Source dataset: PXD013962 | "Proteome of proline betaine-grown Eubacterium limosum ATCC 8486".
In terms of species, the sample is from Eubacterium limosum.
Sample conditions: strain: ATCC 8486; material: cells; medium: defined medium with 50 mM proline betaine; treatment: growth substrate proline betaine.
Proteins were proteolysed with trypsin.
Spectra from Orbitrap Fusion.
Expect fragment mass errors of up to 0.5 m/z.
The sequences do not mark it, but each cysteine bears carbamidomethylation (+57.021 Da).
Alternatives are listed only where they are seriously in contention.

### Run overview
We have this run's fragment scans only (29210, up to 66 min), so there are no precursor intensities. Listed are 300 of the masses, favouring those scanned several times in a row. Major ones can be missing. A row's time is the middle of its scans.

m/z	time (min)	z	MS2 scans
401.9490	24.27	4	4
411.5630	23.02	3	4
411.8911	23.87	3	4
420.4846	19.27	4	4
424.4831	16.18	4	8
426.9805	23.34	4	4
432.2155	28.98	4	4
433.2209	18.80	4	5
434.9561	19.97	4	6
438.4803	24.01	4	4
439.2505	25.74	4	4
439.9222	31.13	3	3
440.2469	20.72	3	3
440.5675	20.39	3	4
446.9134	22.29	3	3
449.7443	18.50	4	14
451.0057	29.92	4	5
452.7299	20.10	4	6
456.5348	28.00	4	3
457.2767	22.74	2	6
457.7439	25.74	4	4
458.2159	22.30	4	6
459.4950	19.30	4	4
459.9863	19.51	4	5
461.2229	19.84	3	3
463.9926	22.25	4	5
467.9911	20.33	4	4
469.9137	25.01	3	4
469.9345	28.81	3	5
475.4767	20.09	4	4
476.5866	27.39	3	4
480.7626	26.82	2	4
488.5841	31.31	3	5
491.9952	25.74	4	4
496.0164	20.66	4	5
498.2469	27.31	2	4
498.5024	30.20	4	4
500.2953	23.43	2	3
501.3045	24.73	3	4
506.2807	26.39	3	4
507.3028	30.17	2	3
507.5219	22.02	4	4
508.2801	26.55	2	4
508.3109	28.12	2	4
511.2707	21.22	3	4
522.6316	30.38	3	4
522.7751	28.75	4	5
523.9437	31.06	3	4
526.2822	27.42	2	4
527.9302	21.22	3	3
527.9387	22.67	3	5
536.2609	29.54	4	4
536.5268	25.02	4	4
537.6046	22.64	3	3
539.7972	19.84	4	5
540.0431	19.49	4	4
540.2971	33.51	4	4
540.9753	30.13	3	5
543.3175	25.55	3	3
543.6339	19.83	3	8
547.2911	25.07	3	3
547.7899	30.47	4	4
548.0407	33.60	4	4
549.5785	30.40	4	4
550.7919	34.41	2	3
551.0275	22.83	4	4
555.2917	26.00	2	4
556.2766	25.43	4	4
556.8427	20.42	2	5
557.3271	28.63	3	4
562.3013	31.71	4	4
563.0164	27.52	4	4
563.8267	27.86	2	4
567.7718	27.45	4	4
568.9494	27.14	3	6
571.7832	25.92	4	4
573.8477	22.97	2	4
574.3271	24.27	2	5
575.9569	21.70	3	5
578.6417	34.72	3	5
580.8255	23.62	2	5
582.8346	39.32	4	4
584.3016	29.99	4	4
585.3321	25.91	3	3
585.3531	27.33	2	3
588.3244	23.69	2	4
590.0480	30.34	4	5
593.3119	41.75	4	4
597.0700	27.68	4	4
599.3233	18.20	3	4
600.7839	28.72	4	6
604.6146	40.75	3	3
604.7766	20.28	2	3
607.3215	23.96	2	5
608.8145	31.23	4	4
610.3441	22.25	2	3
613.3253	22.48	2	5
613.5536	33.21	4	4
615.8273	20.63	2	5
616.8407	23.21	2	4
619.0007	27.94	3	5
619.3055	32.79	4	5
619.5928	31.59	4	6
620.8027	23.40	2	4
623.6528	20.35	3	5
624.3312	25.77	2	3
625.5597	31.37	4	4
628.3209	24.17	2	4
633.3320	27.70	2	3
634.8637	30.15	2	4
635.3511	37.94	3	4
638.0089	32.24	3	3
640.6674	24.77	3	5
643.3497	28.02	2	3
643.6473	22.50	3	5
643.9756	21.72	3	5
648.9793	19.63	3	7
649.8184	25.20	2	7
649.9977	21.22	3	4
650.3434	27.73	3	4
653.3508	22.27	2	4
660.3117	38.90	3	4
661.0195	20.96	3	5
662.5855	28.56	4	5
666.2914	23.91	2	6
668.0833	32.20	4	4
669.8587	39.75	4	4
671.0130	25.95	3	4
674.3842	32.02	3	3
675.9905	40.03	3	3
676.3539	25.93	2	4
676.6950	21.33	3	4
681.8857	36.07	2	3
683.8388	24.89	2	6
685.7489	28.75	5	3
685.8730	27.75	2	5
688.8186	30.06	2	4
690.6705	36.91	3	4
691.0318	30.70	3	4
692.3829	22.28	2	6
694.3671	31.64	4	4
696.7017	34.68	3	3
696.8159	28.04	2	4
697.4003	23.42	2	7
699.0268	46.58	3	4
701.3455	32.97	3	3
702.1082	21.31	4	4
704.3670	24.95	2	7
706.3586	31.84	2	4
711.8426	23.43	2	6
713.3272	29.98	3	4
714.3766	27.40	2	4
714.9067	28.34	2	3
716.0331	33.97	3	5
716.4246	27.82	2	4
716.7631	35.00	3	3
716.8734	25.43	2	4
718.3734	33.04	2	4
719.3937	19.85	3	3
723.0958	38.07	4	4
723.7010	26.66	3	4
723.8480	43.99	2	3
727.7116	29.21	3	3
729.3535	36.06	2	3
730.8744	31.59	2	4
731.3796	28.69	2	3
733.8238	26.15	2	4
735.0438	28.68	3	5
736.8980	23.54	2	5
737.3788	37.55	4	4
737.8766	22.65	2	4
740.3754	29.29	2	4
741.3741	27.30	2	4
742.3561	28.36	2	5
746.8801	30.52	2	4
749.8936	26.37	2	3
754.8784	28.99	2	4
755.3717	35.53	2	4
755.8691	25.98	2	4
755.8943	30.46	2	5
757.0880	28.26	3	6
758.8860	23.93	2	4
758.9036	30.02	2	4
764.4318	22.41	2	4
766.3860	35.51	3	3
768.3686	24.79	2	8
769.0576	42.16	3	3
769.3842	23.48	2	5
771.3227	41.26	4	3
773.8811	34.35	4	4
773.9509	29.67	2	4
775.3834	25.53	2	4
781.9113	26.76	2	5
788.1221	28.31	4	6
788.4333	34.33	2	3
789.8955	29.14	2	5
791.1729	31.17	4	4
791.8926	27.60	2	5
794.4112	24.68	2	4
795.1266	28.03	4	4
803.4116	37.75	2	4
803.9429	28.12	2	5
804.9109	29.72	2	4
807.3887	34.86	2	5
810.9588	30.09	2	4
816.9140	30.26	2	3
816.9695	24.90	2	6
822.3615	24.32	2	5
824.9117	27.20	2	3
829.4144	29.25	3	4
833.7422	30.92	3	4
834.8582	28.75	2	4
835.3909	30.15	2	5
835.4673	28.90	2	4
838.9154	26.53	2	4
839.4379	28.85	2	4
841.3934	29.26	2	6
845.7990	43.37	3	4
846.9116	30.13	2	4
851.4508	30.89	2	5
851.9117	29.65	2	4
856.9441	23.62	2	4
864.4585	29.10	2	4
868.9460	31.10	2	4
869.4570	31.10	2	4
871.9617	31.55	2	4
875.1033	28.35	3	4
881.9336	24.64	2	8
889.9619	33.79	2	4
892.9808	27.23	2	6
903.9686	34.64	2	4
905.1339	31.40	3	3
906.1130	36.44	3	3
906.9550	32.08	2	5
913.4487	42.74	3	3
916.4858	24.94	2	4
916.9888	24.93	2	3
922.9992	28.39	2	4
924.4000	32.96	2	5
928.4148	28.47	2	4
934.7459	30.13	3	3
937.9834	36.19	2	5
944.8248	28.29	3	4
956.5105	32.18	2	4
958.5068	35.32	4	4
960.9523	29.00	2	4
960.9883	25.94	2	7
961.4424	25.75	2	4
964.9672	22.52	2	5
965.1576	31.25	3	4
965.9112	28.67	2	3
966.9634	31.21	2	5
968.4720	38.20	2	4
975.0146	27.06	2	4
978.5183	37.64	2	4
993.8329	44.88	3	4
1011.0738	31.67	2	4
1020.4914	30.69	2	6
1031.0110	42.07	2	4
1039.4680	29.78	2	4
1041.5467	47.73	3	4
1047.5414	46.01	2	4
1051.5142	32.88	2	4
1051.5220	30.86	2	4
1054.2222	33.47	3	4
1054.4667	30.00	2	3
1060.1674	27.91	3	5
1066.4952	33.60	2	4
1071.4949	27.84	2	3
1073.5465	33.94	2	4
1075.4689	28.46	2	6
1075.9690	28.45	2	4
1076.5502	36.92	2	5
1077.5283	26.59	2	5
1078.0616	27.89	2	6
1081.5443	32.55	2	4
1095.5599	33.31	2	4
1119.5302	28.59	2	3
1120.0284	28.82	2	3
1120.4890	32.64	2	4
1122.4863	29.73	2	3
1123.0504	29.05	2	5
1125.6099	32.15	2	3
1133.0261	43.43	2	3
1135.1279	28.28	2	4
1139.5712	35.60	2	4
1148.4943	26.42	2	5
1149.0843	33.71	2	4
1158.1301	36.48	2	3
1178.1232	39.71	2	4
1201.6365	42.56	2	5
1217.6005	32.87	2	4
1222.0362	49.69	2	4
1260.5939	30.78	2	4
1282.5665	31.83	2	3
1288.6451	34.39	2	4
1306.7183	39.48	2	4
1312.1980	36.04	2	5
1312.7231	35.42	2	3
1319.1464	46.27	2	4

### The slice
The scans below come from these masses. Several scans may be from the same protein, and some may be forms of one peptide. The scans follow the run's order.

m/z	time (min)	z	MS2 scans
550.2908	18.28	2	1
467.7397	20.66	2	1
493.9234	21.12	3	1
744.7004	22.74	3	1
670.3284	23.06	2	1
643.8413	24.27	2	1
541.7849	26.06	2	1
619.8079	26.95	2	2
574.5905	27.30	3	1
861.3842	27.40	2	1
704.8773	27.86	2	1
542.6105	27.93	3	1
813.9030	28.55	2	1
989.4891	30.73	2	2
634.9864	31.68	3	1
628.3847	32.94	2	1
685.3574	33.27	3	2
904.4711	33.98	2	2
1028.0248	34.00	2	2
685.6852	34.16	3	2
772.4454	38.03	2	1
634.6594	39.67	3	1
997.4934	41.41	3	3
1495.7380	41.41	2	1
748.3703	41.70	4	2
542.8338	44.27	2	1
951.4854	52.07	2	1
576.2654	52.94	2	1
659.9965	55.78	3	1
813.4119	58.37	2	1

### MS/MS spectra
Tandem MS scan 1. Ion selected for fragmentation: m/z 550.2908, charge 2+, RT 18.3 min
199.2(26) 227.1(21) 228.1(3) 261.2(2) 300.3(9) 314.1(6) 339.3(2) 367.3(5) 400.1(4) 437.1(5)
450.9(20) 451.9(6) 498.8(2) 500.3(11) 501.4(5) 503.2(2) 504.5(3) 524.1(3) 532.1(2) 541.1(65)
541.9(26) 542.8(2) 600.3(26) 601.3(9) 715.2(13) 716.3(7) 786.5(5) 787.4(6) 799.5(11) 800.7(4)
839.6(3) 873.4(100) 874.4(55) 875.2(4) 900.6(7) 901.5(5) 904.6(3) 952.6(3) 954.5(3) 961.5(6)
Peptide call: LISADPNGANK
Reliability: 0.99
Ions assigned: 873.4 y9 | 541.1 prec-H2O²⁺ | 874.4 y9 M+1 | 600.3 y6 | 199.2 a2 | 227.1 b2 | 715.2 y7 | 500.3 b5 | 601.3 y6 M+1 | 716.3 y7 M+1 | 786.5 y8 | 367.3 b4-H2O | 839.6 b9 | 261.2 y2 | 503.2 y5

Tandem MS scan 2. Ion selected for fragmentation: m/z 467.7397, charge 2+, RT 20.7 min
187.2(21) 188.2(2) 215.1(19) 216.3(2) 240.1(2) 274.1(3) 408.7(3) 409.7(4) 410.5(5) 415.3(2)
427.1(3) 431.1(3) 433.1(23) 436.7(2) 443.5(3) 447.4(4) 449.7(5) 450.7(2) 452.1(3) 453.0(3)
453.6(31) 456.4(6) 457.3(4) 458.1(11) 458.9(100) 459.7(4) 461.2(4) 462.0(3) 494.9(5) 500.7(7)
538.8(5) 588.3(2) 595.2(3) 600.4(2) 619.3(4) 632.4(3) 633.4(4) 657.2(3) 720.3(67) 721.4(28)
Peptide call: TLTDDEIK
Reliability: 0.90
Ions assigned: 458.9 prec-H2O²⁺ | 720.3 y6 | 721.4 y6 M+1 | 187.2 a2 | 215.1 b2 | 619.3 y5 | 657.2 b6-H2O | 431.1 b4

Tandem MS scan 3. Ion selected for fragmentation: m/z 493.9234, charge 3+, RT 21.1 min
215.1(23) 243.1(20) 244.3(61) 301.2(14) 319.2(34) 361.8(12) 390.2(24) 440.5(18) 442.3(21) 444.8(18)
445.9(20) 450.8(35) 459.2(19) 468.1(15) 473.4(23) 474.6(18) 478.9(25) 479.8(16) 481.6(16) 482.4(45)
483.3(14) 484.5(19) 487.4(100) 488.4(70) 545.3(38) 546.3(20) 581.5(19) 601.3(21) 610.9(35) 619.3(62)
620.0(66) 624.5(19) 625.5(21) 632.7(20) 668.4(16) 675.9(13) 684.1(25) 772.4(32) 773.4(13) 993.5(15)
Peptide call: IESLHAVENPASGR
Reliability: 0.99
Ions assigned: 487.4 y5 | 619.3 y12²⁺ | 244.3 y5²⁺ | 450.8 y9²⁺ | 319.2 y3 | 684.1 y13²⁺ | 390.2 y4 | 215.1 a2 or y2-NH3 | 601.3 y6 | 243.1 b2 | 581.5 b11²⁺ | 440.5 b8²⁺ | 993.5 b9 | 301.2 y3-H2O or y6²⁺

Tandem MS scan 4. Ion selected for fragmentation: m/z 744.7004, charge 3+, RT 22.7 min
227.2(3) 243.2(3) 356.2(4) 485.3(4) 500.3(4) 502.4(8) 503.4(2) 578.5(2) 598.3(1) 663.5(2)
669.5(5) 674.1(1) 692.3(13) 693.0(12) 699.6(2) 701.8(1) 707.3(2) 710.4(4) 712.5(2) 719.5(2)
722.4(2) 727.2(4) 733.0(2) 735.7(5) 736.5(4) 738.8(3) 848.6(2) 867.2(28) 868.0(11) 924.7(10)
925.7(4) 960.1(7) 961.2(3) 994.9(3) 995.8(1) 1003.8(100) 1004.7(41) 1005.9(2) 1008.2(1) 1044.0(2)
Peptide call: LISADPNGANKSSEECVEIAK
Reliability: 0.90
Ions assigned: 1003.8 y19²⁺ | 867.2 y16²⁺ | 693.0 b14²⁺ | 924.7 y17²⁺ | 960.1 y18²⁺ | 669.5 y19³⁺ | 500.3 b5 | 738.8 prec-H2O³⁺ | 227.2 b2 | 719.5 y6

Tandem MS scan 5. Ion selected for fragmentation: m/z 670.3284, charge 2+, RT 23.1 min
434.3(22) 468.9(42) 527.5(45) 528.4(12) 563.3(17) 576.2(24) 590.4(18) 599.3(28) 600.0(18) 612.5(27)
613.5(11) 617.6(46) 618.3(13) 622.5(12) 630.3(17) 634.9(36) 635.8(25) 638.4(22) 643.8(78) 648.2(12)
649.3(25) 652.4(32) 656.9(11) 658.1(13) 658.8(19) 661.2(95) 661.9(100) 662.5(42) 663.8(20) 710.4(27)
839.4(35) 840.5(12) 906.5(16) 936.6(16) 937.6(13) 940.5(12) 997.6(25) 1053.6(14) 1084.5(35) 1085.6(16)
Peptide call: AAISGTEFETGTR
Reliability: 0.99
Ions assigned: 661.2 prec-H2O²⁺ | 634.9 y12²⁺ | 839.4 y7 | 1084.5 y10 | 599.3 y11²⁺ | 710.4 y6 | 997.6 y9 | 434.3 y4 | 563.3 y5 | 630.3 b7 | 1085.6 y10 M+1 | 906.5 b9 | 940.5 y8 | 840.5 y7 M+1

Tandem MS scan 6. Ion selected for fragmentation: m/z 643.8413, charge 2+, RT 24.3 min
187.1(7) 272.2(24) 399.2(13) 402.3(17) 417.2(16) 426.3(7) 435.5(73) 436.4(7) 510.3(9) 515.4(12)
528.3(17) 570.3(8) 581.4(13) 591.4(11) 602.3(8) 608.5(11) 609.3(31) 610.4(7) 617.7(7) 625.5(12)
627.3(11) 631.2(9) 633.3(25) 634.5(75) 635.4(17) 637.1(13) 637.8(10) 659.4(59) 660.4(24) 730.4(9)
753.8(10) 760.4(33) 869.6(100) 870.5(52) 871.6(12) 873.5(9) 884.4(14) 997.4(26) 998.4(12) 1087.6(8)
Peptide call: ETGEPIGSIGAVR at M+1
Reliability: 0.99
Ions assigned: 869.6 y9 | 634.5 prec-H2O²⁺ | 435.5 y9²⁺ | 659.4 y7 | 870.5 y9 M+1 | 609.3 b6-H2O | 660.4 y7 M+1 | 402.3 y4 | 528.3 y11²⁺ | 417.2 b4 | 884.4 b9 | 399.2 b4-H2O | 515.4 y5 | 627.3 b6 | 602.3 y6 | 610.4 b6-H2O M+1 | 426.3 y9-H2O²⁺

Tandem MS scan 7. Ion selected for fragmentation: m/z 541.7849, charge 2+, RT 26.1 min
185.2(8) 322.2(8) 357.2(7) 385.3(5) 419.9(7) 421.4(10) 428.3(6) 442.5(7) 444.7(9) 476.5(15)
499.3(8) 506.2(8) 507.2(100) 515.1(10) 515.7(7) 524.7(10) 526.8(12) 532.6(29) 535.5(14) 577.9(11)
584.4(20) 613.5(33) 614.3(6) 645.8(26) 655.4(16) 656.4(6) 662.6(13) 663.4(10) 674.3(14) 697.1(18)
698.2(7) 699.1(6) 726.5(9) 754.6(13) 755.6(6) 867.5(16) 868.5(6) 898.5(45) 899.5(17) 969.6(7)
Peptide call: IAGDAAYVFR
Reliability: 0.99
Ions assigned: 898.5 y8 | 584.4 y4 | 899.5 y8 M+1 | 655.4 y5 | 476.5 y9-H2O²⁺ | 421.4 y3 | 726.5 y6 | 185.2 b2 | 322.2 y2 | 499.3 b6 | 357.2 b4 | 969.6 y9 | 656.4 y5 M+1 | 428.3 b5

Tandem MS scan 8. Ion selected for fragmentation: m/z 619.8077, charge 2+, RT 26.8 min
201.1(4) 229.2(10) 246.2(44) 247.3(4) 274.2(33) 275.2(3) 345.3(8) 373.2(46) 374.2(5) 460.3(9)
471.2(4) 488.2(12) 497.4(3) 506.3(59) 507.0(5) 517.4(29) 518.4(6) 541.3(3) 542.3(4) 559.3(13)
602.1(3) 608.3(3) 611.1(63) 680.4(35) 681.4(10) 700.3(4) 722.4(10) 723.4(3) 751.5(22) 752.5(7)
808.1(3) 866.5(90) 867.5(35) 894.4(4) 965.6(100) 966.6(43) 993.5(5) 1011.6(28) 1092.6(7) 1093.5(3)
Peptide call: CLVDAYGDVVK
Reliability: 0.99
Ions assigned: 965.6 y9 | 866.5 y8 | 611.1 prec-H2O²⁺ | 373.2 b3 | 246.2 a2 or y2 | 966.6 y9 M+1 | 680.4 y6 | 867.5 y8 M+1 | 274.2 b2 | 517.4 y5 | 751.5 y7 | 559.3 b5 | 488.2 b4 | 681.4 y6 M+1 | 229.2 y2-NH3 | 722.4 b6 | 460.3 y4 | 345.3 y3 or a3 | 752.5 y7 M+1 | 1092.6 b10 | 518.4 y5 M+1 | 374.2 b3 M+1 | 993.5 b9 | 542.3 b5-NH3 | 471.2 b4-NH3 | 894.4 b8 | 1093.5 b10 M+1 | 541.3 b5-H2O | 723.4 b6 M+1

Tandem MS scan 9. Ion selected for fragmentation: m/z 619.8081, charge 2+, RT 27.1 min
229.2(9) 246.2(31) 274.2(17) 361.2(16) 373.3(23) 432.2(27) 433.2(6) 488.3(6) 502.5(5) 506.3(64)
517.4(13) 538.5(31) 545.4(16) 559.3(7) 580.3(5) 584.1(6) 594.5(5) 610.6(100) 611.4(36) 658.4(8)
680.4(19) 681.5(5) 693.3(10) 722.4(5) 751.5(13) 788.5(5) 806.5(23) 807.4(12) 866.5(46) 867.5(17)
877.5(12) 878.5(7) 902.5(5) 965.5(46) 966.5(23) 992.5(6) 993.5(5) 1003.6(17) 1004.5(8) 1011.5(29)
Same precursor as scan 8 and at about the same time. The peaks in common include that scan's b5, b6, b9, y5, y6, y7, y8 and y9.
Peptide call: CLVDAYGDVVK
Reliability: 0.98
Ions assigned: 610.6 prec-H2O²⁺ | 965.5 y9 | 866.5 y8 | 246.2 y2 or a2 | 373.3 b3 | 966.5 y9 M+1 | 680.4 y6 | 274.2 b2 | 867.5 y8 M+1 | 751.5 y7 | 517.4 y5 | 229.2 y2-NH3 | 559.3 b5 | 488.3 b4 | 993.5 b9 | 681.5 y6 M+1 | 722.4 b6

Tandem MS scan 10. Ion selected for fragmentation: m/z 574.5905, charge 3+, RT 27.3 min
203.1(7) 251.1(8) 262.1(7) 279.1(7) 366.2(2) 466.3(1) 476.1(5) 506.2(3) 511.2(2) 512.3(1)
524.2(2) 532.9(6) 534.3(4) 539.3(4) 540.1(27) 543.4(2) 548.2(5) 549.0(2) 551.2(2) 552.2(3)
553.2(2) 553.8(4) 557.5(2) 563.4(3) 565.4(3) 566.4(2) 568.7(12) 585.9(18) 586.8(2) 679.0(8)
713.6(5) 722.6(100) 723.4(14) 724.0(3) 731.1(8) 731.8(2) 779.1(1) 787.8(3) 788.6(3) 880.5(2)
Peptide call: FMSWPTHESLEDSR
Reliability: 0.90
Ions assigned: 722.6 y12²⁺ | 585.9 y10²⁺ | 568.7 prec-H2O³⁺ | 251.1 a2 | 679.0 y11²⁺ | 731.1 b12²⁺ | 262.1 y2 | 279.1 b2 | 534.3 b4-H2O | 506.2 y4 | 787.8 y13²⁺

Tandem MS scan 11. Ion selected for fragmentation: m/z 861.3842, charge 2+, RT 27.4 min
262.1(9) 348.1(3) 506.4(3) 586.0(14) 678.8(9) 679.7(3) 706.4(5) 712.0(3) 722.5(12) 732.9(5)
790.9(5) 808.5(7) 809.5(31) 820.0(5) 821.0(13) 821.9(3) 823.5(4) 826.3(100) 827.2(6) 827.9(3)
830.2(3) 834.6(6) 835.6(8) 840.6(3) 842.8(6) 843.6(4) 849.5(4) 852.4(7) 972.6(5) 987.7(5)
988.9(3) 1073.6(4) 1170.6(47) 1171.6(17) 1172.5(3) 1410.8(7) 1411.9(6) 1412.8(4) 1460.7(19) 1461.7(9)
Same neutral mass as scan 10, at another charge and at about the same time. The peaks in common include scan 10's y2, y4, y10²⁺ and y11²⁺.
Peptide call: FMSWPTHESLEDSR
Reliability: 0.99
Ions assigned: 1170.6 y10 | 1460.7 b12 | 1171.6 y10 M+1 | 586.0 y10²⁺ | 722.5 a6 or y12²⁺ | 262.1 y2 | 678.8 y11²⁺ | 1461.7 b12 M+1 | 835.6 y7 | 852.4 prec-H2O²⁺ | 972.6 y8 | 706.4 y6 | 1073.6 y9 | 348.1 b3-H2O | 506.4 y4

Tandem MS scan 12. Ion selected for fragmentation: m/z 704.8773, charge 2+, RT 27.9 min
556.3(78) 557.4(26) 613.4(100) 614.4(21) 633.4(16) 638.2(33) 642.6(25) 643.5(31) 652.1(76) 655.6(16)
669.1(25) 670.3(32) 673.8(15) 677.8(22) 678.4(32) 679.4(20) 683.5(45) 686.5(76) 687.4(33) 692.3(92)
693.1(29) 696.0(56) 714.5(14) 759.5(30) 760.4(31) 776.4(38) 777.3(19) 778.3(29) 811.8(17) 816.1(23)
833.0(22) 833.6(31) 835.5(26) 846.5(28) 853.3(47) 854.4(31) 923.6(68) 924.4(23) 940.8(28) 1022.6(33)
Peptide call: LSSVVFYGPPGTGK
Reliability: 0.90
Ions assigned: 613.4 y7 | 556.3 y6 | 923.6 y9 | 696.0 prec-H2O²⁺ | 853.3 b8 | 776.4 y8 | 1022.6 y10 | 854.4 b8 M+1 | 778.3 b7-H2O | 835.5 b8-H2O | 557.4 y6 M+1 | 924.4 y9 M+1 | 614.4 y7 M+1 | 777.3 y8 M+1 | 633.4 b6

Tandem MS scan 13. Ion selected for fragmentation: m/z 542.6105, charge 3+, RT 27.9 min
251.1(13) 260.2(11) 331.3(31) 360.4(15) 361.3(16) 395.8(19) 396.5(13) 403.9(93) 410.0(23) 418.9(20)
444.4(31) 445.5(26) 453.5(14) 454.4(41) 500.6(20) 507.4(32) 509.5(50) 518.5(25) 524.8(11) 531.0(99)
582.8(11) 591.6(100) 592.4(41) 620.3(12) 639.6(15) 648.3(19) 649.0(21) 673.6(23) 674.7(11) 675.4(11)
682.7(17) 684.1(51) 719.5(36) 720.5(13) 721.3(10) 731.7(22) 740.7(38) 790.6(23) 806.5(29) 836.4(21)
Peptide call: YVQDNTDAQFIALK
Reliability: 0.99
Ions assigned: 591.6 y5 | 684.1 b12²⁺ | 509.5 b9-H2O²⁺ | 454.4 b8²⁺ | 592.4 y5 M+1 | 740.7 b13²⁺ | 719.5 y6 | 444.4 y4 | 331.3 y3 | 518.5 b9²⁺ | 673.6 y12-H2O²⁺ | 410.0 b7-H2O²⁺ | 790.6 y7 | 731.7 b13-H2O²⁺ or y13²⁺ | 836.4 b7 | 418.9 b7²⁺ | 648.3 b11²⁺ | 395.8 y7²⁺ | 682.7 y12²⁺ | 360.4 y6²⁺ | 639.6 b11-H2O²⁺ | 453.5 y8²⁺ | 720.5 y6 M+1 | 620.3 b5 | 260.2 y2 | 582.8 b10-H2O²⁺

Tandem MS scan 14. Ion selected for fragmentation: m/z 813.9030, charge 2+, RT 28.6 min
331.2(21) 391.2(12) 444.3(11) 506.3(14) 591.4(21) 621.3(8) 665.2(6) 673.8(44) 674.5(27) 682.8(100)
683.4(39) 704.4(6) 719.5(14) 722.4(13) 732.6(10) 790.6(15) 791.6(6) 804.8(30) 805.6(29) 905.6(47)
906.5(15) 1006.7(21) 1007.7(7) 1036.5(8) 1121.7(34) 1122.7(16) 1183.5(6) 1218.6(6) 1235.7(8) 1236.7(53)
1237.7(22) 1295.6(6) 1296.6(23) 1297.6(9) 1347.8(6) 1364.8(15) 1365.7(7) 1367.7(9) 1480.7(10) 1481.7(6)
Relative to scan 13, this peptide measures about 0.98 Da heavier. The peaks in common include scan 13's y3, y4, y5, y6, y7 and y12²⁺.
Peptide call: YVQDN[Deamidated]TDAQFIALK
Reliability: 0.99
Ions assigned: 682.8 y12²⁺ | 1236.7 y11 | 905.6 y8 | 1121.7 y10 | 804.8 prec-H2O²⁺ | 1296.6 b11 | 1237.7 y11 M+1 | 331.2 y3 | 1006.7 y9 | 591.4 y5 | 1122.7 y10 M+1 | 790.6 y7 | 906.5 y8 M+1 | 1364.8 y12 | 719.5 y6 | 506.3 b4 | 722.4 b6 | 391.2 b3 | 444.3 y4 | 1480.7 b13 | 732.6 y13²⁺ | 1297.6 b11 M+1 | 1367.7 b12 | 621.3 b5 | 1036.5 b9 | 1007.7 y9 M+1 | 1365.7 y12 M+1 | 1183.5 b10 | 1481.7 b13 M+1 | 791.6 y7 M+1 | 704.4 b6-H2O | 1347.8 y12-NH3 | 1218.6 y11-H2O

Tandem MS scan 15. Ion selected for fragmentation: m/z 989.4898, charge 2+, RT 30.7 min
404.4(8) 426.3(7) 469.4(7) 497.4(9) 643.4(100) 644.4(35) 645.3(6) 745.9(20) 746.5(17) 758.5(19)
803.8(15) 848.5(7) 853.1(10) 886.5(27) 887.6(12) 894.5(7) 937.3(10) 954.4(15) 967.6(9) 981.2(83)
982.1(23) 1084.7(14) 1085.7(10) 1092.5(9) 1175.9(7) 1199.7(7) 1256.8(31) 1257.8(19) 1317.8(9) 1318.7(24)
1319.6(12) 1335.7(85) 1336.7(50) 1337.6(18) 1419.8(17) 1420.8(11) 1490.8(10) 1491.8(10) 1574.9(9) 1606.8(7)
Compared with scan 9, this peptide measures about 739.36 Da heavier. Moved by the same mass: scan 9's y5 to 1256.8 (y12 here), y6 to 1419.8 (y13 here), y7 to 1490.8 (y14 here).
Peptide call: CLVDAYGDVVKDPAAWAK
Reliability: 0.99
Ions assigned: 643.4 y6 | 1335.7 b12 | 1336.7 b12 M+1 | 644.4 y6 M+1 | 1256.8 y12 | 886.5 y8 | 1318.7 b12-NH3 | 745.9 y14²⁺ | 758.5 y7 | 1257.8 y12 M+1 | 1419.8 y13 | 1084.7 y10 | 887.6 y8 M+1 | 1319.6 b12-NH3 M+1 | 1420.8 y13 M+1 | 1490.8 y14 | 1491.8 y14 M+1 | 1085.7 y10 M+1 | 853.1 y16²⁺ | 1317.8 b12-H2O | 967.6 y9-H2O | 1092.5 b10 | 1574.9 b15 | 404.4 y3 | 894.5 b8 | 1199.7 y11

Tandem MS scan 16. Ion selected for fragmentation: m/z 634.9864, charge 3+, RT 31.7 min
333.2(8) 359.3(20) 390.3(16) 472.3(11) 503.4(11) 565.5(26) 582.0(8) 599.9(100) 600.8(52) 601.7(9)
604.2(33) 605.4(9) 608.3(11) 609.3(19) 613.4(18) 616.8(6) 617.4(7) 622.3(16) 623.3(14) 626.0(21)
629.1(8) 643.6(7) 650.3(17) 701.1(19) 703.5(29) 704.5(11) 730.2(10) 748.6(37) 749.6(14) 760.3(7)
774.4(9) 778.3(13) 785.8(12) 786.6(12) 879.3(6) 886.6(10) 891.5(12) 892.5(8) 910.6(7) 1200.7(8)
Peptide call: IN[Deamidated]ECVIGVGDAAVTLGGEK
Reliability: 0.95
Ions assigned: 748.6 b15-H2O²⁺ | 604.2 y6 | 703.5 y7 | 565.5 b11²⁺ | 701.1 b14²⁺ | 650.3 b13²⁺ | 390.3 y4 | 472.3 b9²⁺ | 704.5 y7 M+1 | 503.4 y5 | 886.6 b8 or y18-H2O²⁺ | 774.4 y8 | 605.4 y6 M+1 | 1200.7 b12 | 333.2 y3 | 629.1 prec-H2O³⁺ | 617.4 b5 | 879.3 b18²⁺

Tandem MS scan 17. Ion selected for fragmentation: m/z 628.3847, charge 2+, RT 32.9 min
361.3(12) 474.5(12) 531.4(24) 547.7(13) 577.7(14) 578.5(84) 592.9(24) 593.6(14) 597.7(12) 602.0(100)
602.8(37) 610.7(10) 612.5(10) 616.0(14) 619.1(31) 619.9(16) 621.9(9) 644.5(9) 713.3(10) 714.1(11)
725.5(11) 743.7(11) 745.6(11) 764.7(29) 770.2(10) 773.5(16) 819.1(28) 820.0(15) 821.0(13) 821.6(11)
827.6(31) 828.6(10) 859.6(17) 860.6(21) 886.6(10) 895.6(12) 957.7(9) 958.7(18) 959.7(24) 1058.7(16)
Peptide call: ALNALELGILTK
Reliability: 0.99
Ions assigned: 619.1 prec-H2O²⁺ | 531.4 y5 | 592.9 y11²⁺ | 773.5 y7 | 895.6 b9 | 474.5 y4 | 361.3 y3 | 725.5 b7 | 612.5 b6 | 886.6 y8 | 644.5 y6 | 957.7 y9

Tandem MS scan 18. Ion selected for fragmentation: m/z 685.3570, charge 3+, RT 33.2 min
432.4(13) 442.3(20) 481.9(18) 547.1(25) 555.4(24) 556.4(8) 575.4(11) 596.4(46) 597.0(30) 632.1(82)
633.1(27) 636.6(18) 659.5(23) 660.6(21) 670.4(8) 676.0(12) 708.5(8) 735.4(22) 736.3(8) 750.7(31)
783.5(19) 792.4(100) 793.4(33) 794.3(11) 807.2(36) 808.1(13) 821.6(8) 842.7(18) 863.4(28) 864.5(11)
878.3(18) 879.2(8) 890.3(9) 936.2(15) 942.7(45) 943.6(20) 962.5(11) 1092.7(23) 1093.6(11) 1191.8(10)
Peptide call: AVEAAIDLPLVVAGCNNAEK
Reliability: 0.99
Ions assigned: 792.4 y7 | 632.1 b13²⁺ | 596.4 b12²⁺ | 942.7 y18²⁺ | 807.2 y15²⁺ | 793.4 y7 M+1 | 750.7 y14²⁺ | 863.4 y8 | 547.1 b11²⁺ | 555.4 b6 | 1092.7 b11 | 735.4 y6 | 442.3 b5 | 783.5 b8 | 878.3 y17²⁺ | 842.7 y16²⁺ | 481.9 y9²⁺ | 636.6 y12²⁺ | 432.4 y8²⁺ | 575.4 y5 | 864.5 y8 M+1 | 1093.6 b11 M+1 | 962.5 y9 | 1191.8 b12 | 890.3 b18²⁺ | 670.4 b7 | 556.4 b6 M+1 | 736.3 y6 M+1

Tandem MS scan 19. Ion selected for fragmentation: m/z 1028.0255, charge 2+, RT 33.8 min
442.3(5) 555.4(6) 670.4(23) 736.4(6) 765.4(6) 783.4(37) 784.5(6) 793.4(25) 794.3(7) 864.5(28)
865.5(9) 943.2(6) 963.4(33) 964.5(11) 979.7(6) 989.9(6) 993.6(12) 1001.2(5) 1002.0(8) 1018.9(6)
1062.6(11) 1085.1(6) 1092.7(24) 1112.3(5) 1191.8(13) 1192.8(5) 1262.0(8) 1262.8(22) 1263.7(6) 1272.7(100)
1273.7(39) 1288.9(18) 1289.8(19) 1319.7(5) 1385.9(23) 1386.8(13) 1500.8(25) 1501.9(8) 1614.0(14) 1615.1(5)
Against scan 18, the neutral mass is about 0.99 Da heavier. The peaks in common include scan 18's b5, b6, b7, b8, b11, b12 and y18²⁺.
Peptide call: AVEAAIDLPLVVAGCNN[Deamidated]AEK
Reliability: 0.55
Close rivals: AVEAAIDLPLVVAGCN[Deamidated]NAEK, probability 0.45
The doubt is over which residue is modified.
Ions assigned (top candidate): 1272.7 y12 | 1273.7 y12 M+1 | 783.4 b8 | 963.4 y9 | 864.5 y8 | 1500.8 y14 | 793.4 y7 | 1092.7 b11 | 1385.9 y13 | 670.4 b7 | 1262.8 b13 | 1614.0 y15 | 1386.8 y13 M+1 | 1191.8 b12 | 993.6 b10 | 1062.6 y10 | 964.5 y9 M+1 | 865.5 y8 M+1 | 1501.9 y14 M+1 | 794.3 y7 M+1 | 765.4 b8-H2O | 555.4 b6 | 1263.7 b13 M+1 | 784.5 b8 M+1 | 736.4 y6 | 943.2 y18²⁺ | 1319.7 b14 | 442.3 b5 | 1615.1 y15 M+1 | 1192.8 b12 M+1

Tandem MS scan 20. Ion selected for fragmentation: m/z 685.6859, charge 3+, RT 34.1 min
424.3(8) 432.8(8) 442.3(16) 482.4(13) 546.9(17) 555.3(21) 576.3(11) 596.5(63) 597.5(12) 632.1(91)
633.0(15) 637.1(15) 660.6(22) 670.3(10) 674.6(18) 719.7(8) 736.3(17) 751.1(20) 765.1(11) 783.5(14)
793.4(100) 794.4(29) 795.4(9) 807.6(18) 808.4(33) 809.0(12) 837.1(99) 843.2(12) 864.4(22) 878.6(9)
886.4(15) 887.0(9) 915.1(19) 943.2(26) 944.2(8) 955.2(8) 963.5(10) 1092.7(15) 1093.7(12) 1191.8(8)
Relative to scan 18, this peptide measures about 0.99 Da heavier. Shared peaks include scan 18's b13²⁺, y8²⁺, y9²⁺, y12²⁺, y14²⁺, y15²⁺, y17²⁺ and y18²⁺.
Peptide call: AVEAAIDLPLVVAGCNN[Deamidated]AEK
Reliability: 0.55
Close rivals: AVEAAIDLPLVVAGCN[Deamidated]NAEK, probability 0.45
The doubt is over which residue is modified.
Ions assigned (top candidate): 793.4 y7 | 632.1 b13²⁺ | 596.5 b12²⁺ | 794.4 y7 M+1 | 943.2 y18²⁺ | 864.4 y8 | 660.6 b14²⁺ | 555.3 b6 | 751.1 y14²⁺ | 807.6 y15²⁺ | 546.9 b11²⁺ | 736.3 y6 | 442.3 b5 | 1092.7 b11 | 637.1 y12²⁺ | 783.5 b8 | 482.4 y9²⁺ | 843.2 y16²⁺ | 1093.7 b11 M+1 | 576.3 y5 | 963.5 y9 | 670.3 b7 | 878.6 y17²⁺ | 424.3 b5-H2O | 432.8 y8²⁺ | 955.2 b19²⁺ | 1191.8 b12

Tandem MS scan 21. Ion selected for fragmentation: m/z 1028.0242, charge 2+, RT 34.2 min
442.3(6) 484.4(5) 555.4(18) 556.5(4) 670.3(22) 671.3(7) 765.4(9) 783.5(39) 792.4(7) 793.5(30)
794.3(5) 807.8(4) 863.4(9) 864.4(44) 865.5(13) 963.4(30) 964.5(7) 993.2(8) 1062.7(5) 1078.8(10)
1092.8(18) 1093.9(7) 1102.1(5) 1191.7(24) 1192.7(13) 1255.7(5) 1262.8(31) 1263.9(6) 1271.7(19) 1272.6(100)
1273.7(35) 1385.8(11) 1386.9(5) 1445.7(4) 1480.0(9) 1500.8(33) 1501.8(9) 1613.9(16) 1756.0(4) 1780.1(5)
Peptide call: AVEAAIDLPLVVAGCNN[Deamidated]AEK
Reliability: 0.50
Close rivals: AVEAAIDLPLVVAGCN[Deamidated]NAEK, probability 0.50
The doubt is over which residue is modified.
Ions assigned (top candidate): 1272.6 y12 | 864.4 y8 | 783.5 b8 | 1273.7 y12 M+1 | 1500.8 y14 | 1262.8 b13 | 963.4 y9 | 793.5 y7 | 1191.7 b12 | 670.3 b7 | 1092.8 b11 | 555.4 b6 | 1613.9 y15 | 1192.7 b12 M+1 | 865.5 y8 M+1 | 1385.8 y13 | 1501.8 y14 M+1 | 1480.0 b15 | 765.4 b8-H2O | 964.5 y9 M+1 | 1093.9 b11 M+1 | 671.3 b7 M+1 | 442.3 b5 | 1263.9 b13 M+1 | 1062.7 y10 | 1386.9 y13 M+1 | 1780.1 b18 | 1255.7 y12-NH3 | 807.8 y15²⁺ | 1756.0 y17 | 556.5 b6 M+1

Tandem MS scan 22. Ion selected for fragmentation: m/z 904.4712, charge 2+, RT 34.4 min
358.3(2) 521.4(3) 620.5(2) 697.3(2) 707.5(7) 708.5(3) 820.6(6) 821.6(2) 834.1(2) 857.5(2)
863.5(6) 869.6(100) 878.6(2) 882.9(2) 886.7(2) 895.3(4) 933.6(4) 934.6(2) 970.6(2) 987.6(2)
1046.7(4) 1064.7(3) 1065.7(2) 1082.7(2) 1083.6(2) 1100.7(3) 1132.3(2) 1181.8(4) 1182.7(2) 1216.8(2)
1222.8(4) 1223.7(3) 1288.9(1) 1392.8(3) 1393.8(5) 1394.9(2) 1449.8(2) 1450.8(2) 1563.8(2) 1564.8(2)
Peptide call: LDLNEGTMILSVYNPK at M+1
Reliability: 0.90
Ions assigned: 707.5 y6 | 820.6 y7 | 1222.8 y11 | 933.6 y8 | 1046.7 y9-H2O | 1223.7 y11 M+1 | 708.5 y6 M+1 | 1064.7 y9 | 521.4 y4 | 1100.7 b10 | 821.6 y7 M+1 | 1083.6 b10-NH3 | 620.5 y5 | 1563.8 b14 | 358.3 y3 | 970.6 b9-NH3 | 1065.7 y9 M+1 | 934.6 y8 M+1 | 1449.8 b13 | 857.5 b8-NH3 | 1564.8 b14 M+1 | 987.6 b9 | 1082.7 b10-H2O | 1450.8 b13 M+1

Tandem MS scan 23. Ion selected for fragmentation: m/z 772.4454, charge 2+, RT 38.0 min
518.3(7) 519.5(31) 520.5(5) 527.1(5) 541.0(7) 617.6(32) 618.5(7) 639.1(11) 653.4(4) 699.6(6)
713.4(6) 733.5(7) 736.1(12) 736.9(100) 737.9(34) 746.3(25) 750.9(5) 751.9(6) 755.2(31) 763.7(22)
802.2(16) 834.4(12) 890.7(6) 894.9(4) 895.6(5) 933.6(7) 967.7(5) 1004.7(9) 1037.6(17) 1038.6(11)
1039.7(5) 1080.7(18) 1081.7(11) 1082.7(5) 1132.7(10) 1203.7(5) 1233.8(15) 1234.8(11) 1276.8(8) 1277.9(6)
Peptide call: INLAQAVTFLASAPK
Reliability: 0.90
Ions assigned: 763.7 prec-H2O²⁺ | 834.4 y8 | 1132.7 y11 | 1004.7 y10 | 733.5 y7 | 933.6 y9 | 1203.7 y12

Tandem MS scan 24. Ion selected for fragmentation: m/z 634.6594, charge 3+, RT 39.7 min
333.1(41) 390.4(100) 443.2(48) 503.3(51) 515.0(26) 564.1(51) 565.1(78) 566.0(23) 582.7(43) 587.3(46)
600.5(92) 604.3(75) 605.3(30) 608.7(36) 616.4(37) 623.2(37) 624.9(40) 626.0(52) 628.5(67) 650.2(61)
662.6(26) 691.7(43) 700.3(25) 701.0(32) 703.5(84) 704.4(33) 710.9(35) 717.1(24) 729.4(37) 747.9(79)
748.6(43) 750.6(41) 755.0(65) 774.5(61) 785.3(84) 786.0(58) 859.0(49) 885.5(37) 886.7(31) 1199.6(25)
Against scan 16, this peptide measures about 0.98 Da lighter. The peaks in common include scan 16's b11²⁺, b13²⁺, y3, y4, y5, y6, y7 and y8.
Peptide call: INECVIGVGDAAVTLGGEK
Reliability: 0.99
Ions assigned: 390.4 y4 | 600.5 b12²⁺ | 785.3 b16²⁺ | 703.5 y7 | 565.1 b11²⁺ | 604.3 y6 | 774.5 y8 | 650.2 b13²⁺ | 503.3 y5 | 587.3 y13²⁺ | 333.1 y3 | 616.4 b5 | 885.5 b8 | 729.4 b6 | 704.4 y7 M+1 | 605.3 y6 M+1 | 700.3 b14²⁺ | 1199.6 b12

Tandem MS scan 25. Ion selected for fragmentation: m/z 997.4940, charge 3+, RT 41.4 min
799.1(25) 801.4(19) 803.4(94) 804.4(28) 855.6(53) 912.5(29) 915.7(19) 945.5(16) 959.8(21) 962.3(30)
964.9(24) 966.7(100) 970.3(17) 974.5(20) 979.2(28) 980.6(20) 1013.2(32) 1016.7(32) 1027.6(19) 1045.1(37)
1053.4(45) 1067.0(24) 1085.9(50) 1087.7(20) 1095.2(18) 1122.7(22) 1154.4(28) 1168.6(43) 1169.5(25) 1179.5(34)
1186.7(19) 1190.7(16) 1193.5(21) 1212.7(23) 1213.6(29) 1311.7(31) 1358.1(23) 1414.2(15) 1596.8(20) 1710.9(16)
Peptide call: GLPFLSGEGSAPVVGVEILDSYPEDWEK
Reliability: 0.90
Ions assigned: 966.7 y7 | 803.4 y6 | 855.6 b18²⁺ | 1085.9 b22-H2O²⁺ | 1053.4 y8 | 1168.6 y9 | 1016.7 b11 | 1013.2 b21²⁺ | 1311.7 b14 | 804.4 y6 M+1 | 979.2 y17-H2O²⁺ | 1169.5 y9 M+1 | 799.1 b17²⁺ | 1067.0 y19²⁺ | 1358.1 b26²⁺ | 1212.7 b13 | 1596.8 b17 | 801.4 b8 | 945.5 b10

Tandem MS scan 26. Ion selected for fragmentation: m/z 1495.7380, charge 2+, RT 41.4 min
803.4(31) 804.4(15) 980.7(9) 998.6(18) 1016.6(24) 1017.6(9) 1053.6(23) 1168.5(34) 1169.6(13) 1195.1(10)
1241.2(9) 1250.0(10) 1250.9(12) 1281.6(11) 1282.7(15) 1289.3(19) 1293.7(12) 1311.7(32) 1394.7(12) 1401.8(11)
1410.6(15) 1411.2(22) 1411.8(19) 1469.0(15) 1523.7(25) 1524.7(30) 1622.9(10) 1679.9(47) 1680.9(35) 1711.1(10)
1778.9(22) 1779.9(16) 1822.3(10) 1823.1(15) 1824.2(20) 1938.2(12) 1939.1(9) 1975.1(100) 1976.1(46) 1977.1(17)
The same neutral mass as scan 25, at another charge and at about the same time. Shared peaks include that scan's b11, b14, y6, y8 and y9.
Peptide call: GLPFLSGEGSAPVVGVEILDSYPEDWEK
Reliability: 0.90
Ions assigned: 1975.1 y17 | 1679.9 y14 | 1976.1 y17 M+1 | 1680.9 y14 M+1 | 1168.5 y9 | 1311.7 b14 | 803.4 y6 | 1523.7 y12 | 1016.6 b11 | 1053.6 y8 | 1778.9 y15 | 1824.2 b19 M+1 | 998.6 b11-H2O | 1779.9 y15 M+1 | 1823.1 b19 | 804.4 y6 M+1 | 1169.6 y9 M+1 | 1938.2 b20 | 1293.7 b14-H2O | 1394.7 y11 | 1281.6 y10 | 1401.8 y26-H2O²⁺ | 1622.9 y13 | 1939.1 b20 M+1 | 1017.6 b11 M+1

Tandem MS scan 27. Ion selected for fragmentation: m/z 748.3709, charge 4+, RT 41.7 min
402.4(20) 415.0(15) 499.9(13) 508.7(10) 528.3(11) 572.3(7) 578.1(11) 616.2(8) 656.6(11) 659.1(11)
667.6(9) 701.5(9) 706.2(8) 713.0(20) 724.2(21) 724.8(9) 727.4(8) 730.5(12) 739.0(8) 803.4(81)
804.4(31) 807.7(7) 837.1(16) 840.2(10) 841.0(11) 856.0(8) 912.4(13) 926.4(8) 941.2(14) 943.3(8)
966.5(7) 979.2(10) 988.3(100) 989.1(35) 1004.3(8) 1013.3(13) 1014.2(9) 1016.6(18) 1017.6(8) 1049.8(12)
Same neutral mass as scan 25, in a different charge state and at about the same time. The peaks in common include that scan's b11, b21²⁺, y6 and y7.
Peptide call: GLPFLSGEGSAPVVGVEILDSYPEDWEK
Reliability: 0.90
Ions assigned: 988.3 y17²⁺ | 803.4 y6 | 804.4 y6 M+1 | 402.4 y6²⁺ | 1016.6 b11 | 1013.3 b21²⁺ | 912.4 b19²⁺ | 656.6 b14²⁺ | 528.3 b5 | 706.2 y5 | 1004.3 b21-H2O²⁺ | 1017.6 b11 M+1 | 966.5 y7

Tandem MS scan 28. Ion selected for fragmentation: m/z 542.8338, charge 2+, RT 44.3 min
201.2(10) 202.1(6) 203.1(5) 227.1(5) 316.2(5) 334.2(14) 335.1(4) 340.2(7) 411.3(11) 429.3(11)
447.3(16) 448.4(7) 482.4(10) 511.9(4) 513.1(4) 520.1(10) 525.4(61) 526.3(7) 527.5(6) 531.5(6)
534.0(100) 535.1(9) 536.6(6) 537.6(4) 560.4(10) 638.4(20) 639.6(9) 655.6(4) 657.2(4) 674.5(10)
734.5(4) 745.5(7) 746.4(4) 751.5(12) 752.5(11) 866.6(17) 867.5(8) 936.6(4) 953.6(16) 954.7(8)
Peptide call: ILLANLLDSI
Reliability: 0.99
Ions assigned: 534.0 prec-H2O²⁺ | 525.4 b5 | 638.4 b6 | 866.6 b8 | 447.3 y4 | 953.6 b9 | 334.2 y3 | 751.5 b7 | 411.3 b4 | 429.3 y4-H2O | 674.5 y6 | 201.2 y2-H2O | 560.4 y5 | 639.6 b6 M+1 | 867.5 b8 M+1 | 745.5 y7 | 340.2 b3 | 526.3 b5 M+1 | 227.1 b2 | 316.2 y3-H2O | 734.5 b7-NH3 | 936.6 b9-NH3 | 746.4 y7 M+1

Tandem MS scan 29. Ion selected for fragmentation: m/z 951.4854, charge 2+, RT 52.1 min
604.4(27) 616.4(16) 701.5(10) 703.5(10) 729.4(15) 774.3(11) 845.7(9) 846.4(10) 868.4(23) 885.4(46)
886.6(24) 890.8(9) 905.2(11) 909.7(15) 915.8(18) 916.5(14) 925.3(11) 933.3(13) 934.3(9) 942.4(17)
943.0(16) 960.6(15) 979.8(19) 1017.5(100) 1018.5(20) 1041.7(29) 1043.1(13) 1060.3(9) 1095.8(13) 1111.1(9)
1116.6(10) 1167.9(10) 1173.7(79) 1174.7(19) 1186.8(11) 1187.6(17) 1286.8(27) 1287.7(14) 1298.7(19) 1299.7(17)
Same neutral mass as scan 24, at another charge, but 12 min later. Recurring here: that scan's b5, b6, b8, y6, y7 and y8.
Peptide call: INECVIGVGDAAVTLGGEK
Reliability: 0.99
Ions assigned: 1017.5 y11 | 1173.7 y13 | 885.4 b8 | 604.4 y6 | 1286.8 y14 | 868.4 b8-NH3 | 1018.5 y11 M+1 | 1174.7 y13 M+1 | 1298.7 b13 | 1299.7 b13 M+1 | 616.4 b5 | 729.4 b6 | 960.6 y10 | 1287.7 y14 M+1 | 774.3 y8 | 703.5 y7 | 701.5 a6 | 1116.6 y12 | 845.7 y9

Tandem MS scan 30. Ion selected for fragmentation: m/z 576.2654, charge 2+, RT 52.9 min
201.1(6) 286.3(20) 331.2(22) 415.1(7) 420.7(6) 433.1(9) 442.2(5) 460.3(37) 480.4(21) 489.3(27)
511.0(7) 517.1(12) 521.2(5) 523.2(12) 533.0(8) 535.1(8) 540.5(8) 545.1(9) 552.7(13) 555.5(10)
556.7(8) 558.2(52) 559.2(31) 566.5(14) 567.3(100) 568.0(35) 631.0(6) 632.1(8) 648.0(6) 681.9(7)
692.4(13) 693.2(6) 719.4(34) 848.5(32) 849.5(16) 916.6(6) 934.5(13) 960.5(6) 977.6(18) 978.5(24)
Peptide call: SSEECVEIAK
Reliability: 0.99
Ions assigned: 567.3 prec-H2O²⁺ | 460.3 y4 | 719.4 y6 | 848.5 y7 | 489.3 y8²⁺ | 331.2 y3 | 480.4 y8-H2O²⁺ | 977.6 y8 | 849.5 y7 M+1 | 692.4 b6 | 934.5 b8 | 433.1 b4 | 533.0 y9²⁺ | 415.1 b4-H2O | 960.5 y8-NH3 | 201.1 y2-NH3 | 442.2 y4-H2O

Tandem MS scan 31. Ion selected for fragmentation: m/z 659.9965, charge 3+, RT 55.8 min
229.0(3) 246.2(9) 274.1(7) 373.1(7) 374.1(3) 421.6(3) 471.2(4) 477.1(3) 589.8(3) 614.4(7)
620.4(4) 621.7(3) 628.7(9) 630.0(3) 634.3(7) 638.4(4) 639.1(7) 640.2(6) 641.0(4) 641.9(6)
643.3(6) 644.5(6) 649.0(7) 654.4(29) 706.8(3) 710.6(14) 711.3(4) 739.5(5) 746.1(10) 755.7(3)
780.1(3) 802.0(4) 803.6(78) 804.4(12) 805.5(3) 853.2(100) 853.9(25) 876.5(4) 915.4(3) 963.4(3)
The same neutral mass as scan 15, in a different charge state, but 25 min later. Shared peaks include scan 15's y6, y14²⁺ and y16²⁺.
Peptide call: CLVDAYGDVVKDPAAWAK
Reliability: 0.90
Ions assigned: 853.2 y16²⁺ | 803.6 y15²⁺ | 654.4 prec-H2O³⁺ | 710.6 y13²⁺ | 746.1 y14²⁺ | 246.2 a2 | 628.7 y12²⁺ | 373.1 b3 | 274.1 b2 | 643.3 y6

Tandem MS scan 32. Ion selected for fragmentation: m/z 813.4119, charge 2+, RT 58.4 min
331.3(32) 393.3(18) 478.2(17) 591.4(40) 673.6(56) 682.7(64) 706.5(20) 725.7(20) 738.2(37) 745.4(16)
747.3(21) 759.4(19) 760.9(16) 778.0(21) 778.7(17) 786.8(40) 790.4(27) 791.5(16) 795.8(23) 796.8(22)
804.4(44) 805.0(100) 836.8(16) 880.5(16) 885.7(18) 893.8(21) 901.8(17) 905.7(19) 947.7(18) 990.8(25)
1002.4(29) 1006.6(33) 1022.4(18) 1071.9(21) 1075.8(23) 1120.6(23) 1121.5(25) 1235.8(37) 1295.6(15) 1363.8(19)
Same neutral mass as scan 13, in a different charge state, but 30 min later. The peaks in common include scan 13's y3, y5, y7 and y12²⁺.
Peptide call: YVQDNTDAQFIALK
Reliability: 0.99
Ions assigned: 682.7 y12²⁺ | 673.6 y12-H2O²⁺ | 804.4 prec-H2O²⁺ | 591.4 y5 | 1235.8 y11 | 1006.6 y9 | 331.3 y3 | 790.4 y7 | 1120.6 y10 | 1363.8 y12 | 478.2 a4 | 791.5 y7 M+1 | 1295.6 b11

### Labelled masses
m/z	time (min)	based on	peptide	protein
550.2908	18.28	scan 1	LISADPNGANK	acsD
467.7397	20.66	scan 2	TLTDDEIK	rarA
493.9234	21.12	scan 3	IESLHAVENPASGR	N-acetyltransferase (A0AAC9QVI6)
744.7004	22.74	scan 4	LISADPNGANKSSEECVEIAK	acsD
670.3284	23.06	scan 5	AAISGTEFETGTR	bioD
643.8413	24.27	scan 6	ETGEPIGSIGAVR at M+1	N-acetyltransferase (A0AAC9QVI6)
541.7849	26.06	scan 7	IAGDAAYVFR	bioD
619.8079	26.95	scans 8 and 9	CLVDAYGDVVK	acsD
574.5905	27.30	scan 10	FMSWPTHESLEDSR	N-acetyltransferase (A0AAC9QVI6)
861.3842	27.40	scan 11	FMSWPTHESLEDSR	N-acetyltransferase (A0AAC9QVI6)
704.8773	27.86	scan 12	LSSVVFYGPPGTGK	rarA
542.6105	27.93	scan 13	YVQDNTDAQFIALK	acsD
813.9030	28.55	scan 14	YVQDN[Deamidated]TDAQFIALK	acsD
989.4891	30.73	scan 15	CLVDAYGDVVKDPAAWAK	acsD
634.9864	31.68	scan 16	IN[Deamidated]ECVIGVGDAAVTLGGEK	acsD
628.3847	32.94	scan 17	ALNALELGILTK	rarA
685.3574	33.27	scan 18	AVEAAIDLPLVVAGCNNAEK	acsD
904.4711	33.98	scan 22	LDLNEGTMILSVYNPK at M+1	Uncharacterized protein (A0AAC9QVF2)
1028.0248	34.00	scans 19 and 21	AVEAAIDLPLVVAGCNN[Deamidated]AEK (site uncertain)	acsD
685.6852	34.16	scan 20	AVEAAIDLPLVVAGCNN[Deamidated]AEK (site uncertain)	acsD
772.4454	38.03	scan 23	INLAQAVTFLASAPK	rarA
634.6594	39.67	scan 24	INECVIGVGDAAVTLGGEK	acsD
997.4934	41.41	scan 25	GLPFLSGEGSAPVVGVEILDSYPEDWEK	acsD
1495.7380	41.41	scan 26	GLPFLSGEGSAPVVGVEILDSYPEDWEK	acsD
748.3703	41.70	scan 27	GLPFLSGEGSAPVVGVEILDSYPEDWEK	acsD
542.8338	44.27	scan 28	ILLANLLDSI	bioD
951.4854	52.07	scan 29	INECVIGVGDAAVTLGGEK	acsD
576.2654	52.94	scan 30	SSEECVEIAK	acsD
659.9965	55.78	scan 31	CLVDAYGDVVKDPAAWAK	acsD
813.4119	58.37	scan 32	YVQDNTDAQFIALK	acsD

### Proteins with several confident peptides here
- Scans 1, 4, 8, 9, 13, 14, 15, 16, 18, 19, 20, 21, 24, 25, 26, 27, 29, 30, 31 and 32: 9 peptides of Acetyl-CoA decarbonylase/synthase complex subunit delta (acsD, A0AAC9QTQ6). These scans cover residues 14-133 of its 311 residues.
- Scans 2, 12, 17 and 23: 4 peptides of Replication-associated recombination protein A (rarA, A0A6N3AAD8). These scans cover residues 54-67, 169-176, 216-227 and 336-350 of its 446 residues.
- Scans 3, 6, 10 and 11: 3 peptides of N-acetyltransferase (B2M23_15105, A0AAC9QVI6). These scans cover residues 40-53, 77-89 and 133-146 of its 187 residues.
- Scans 5, 7 and 28: 3 peptides of ATP-dependent dethiobiotin synthetase BioD (bioD, A0AAC9QX28). These scans cover residues 39-61 and 220-229 of its 229 residues.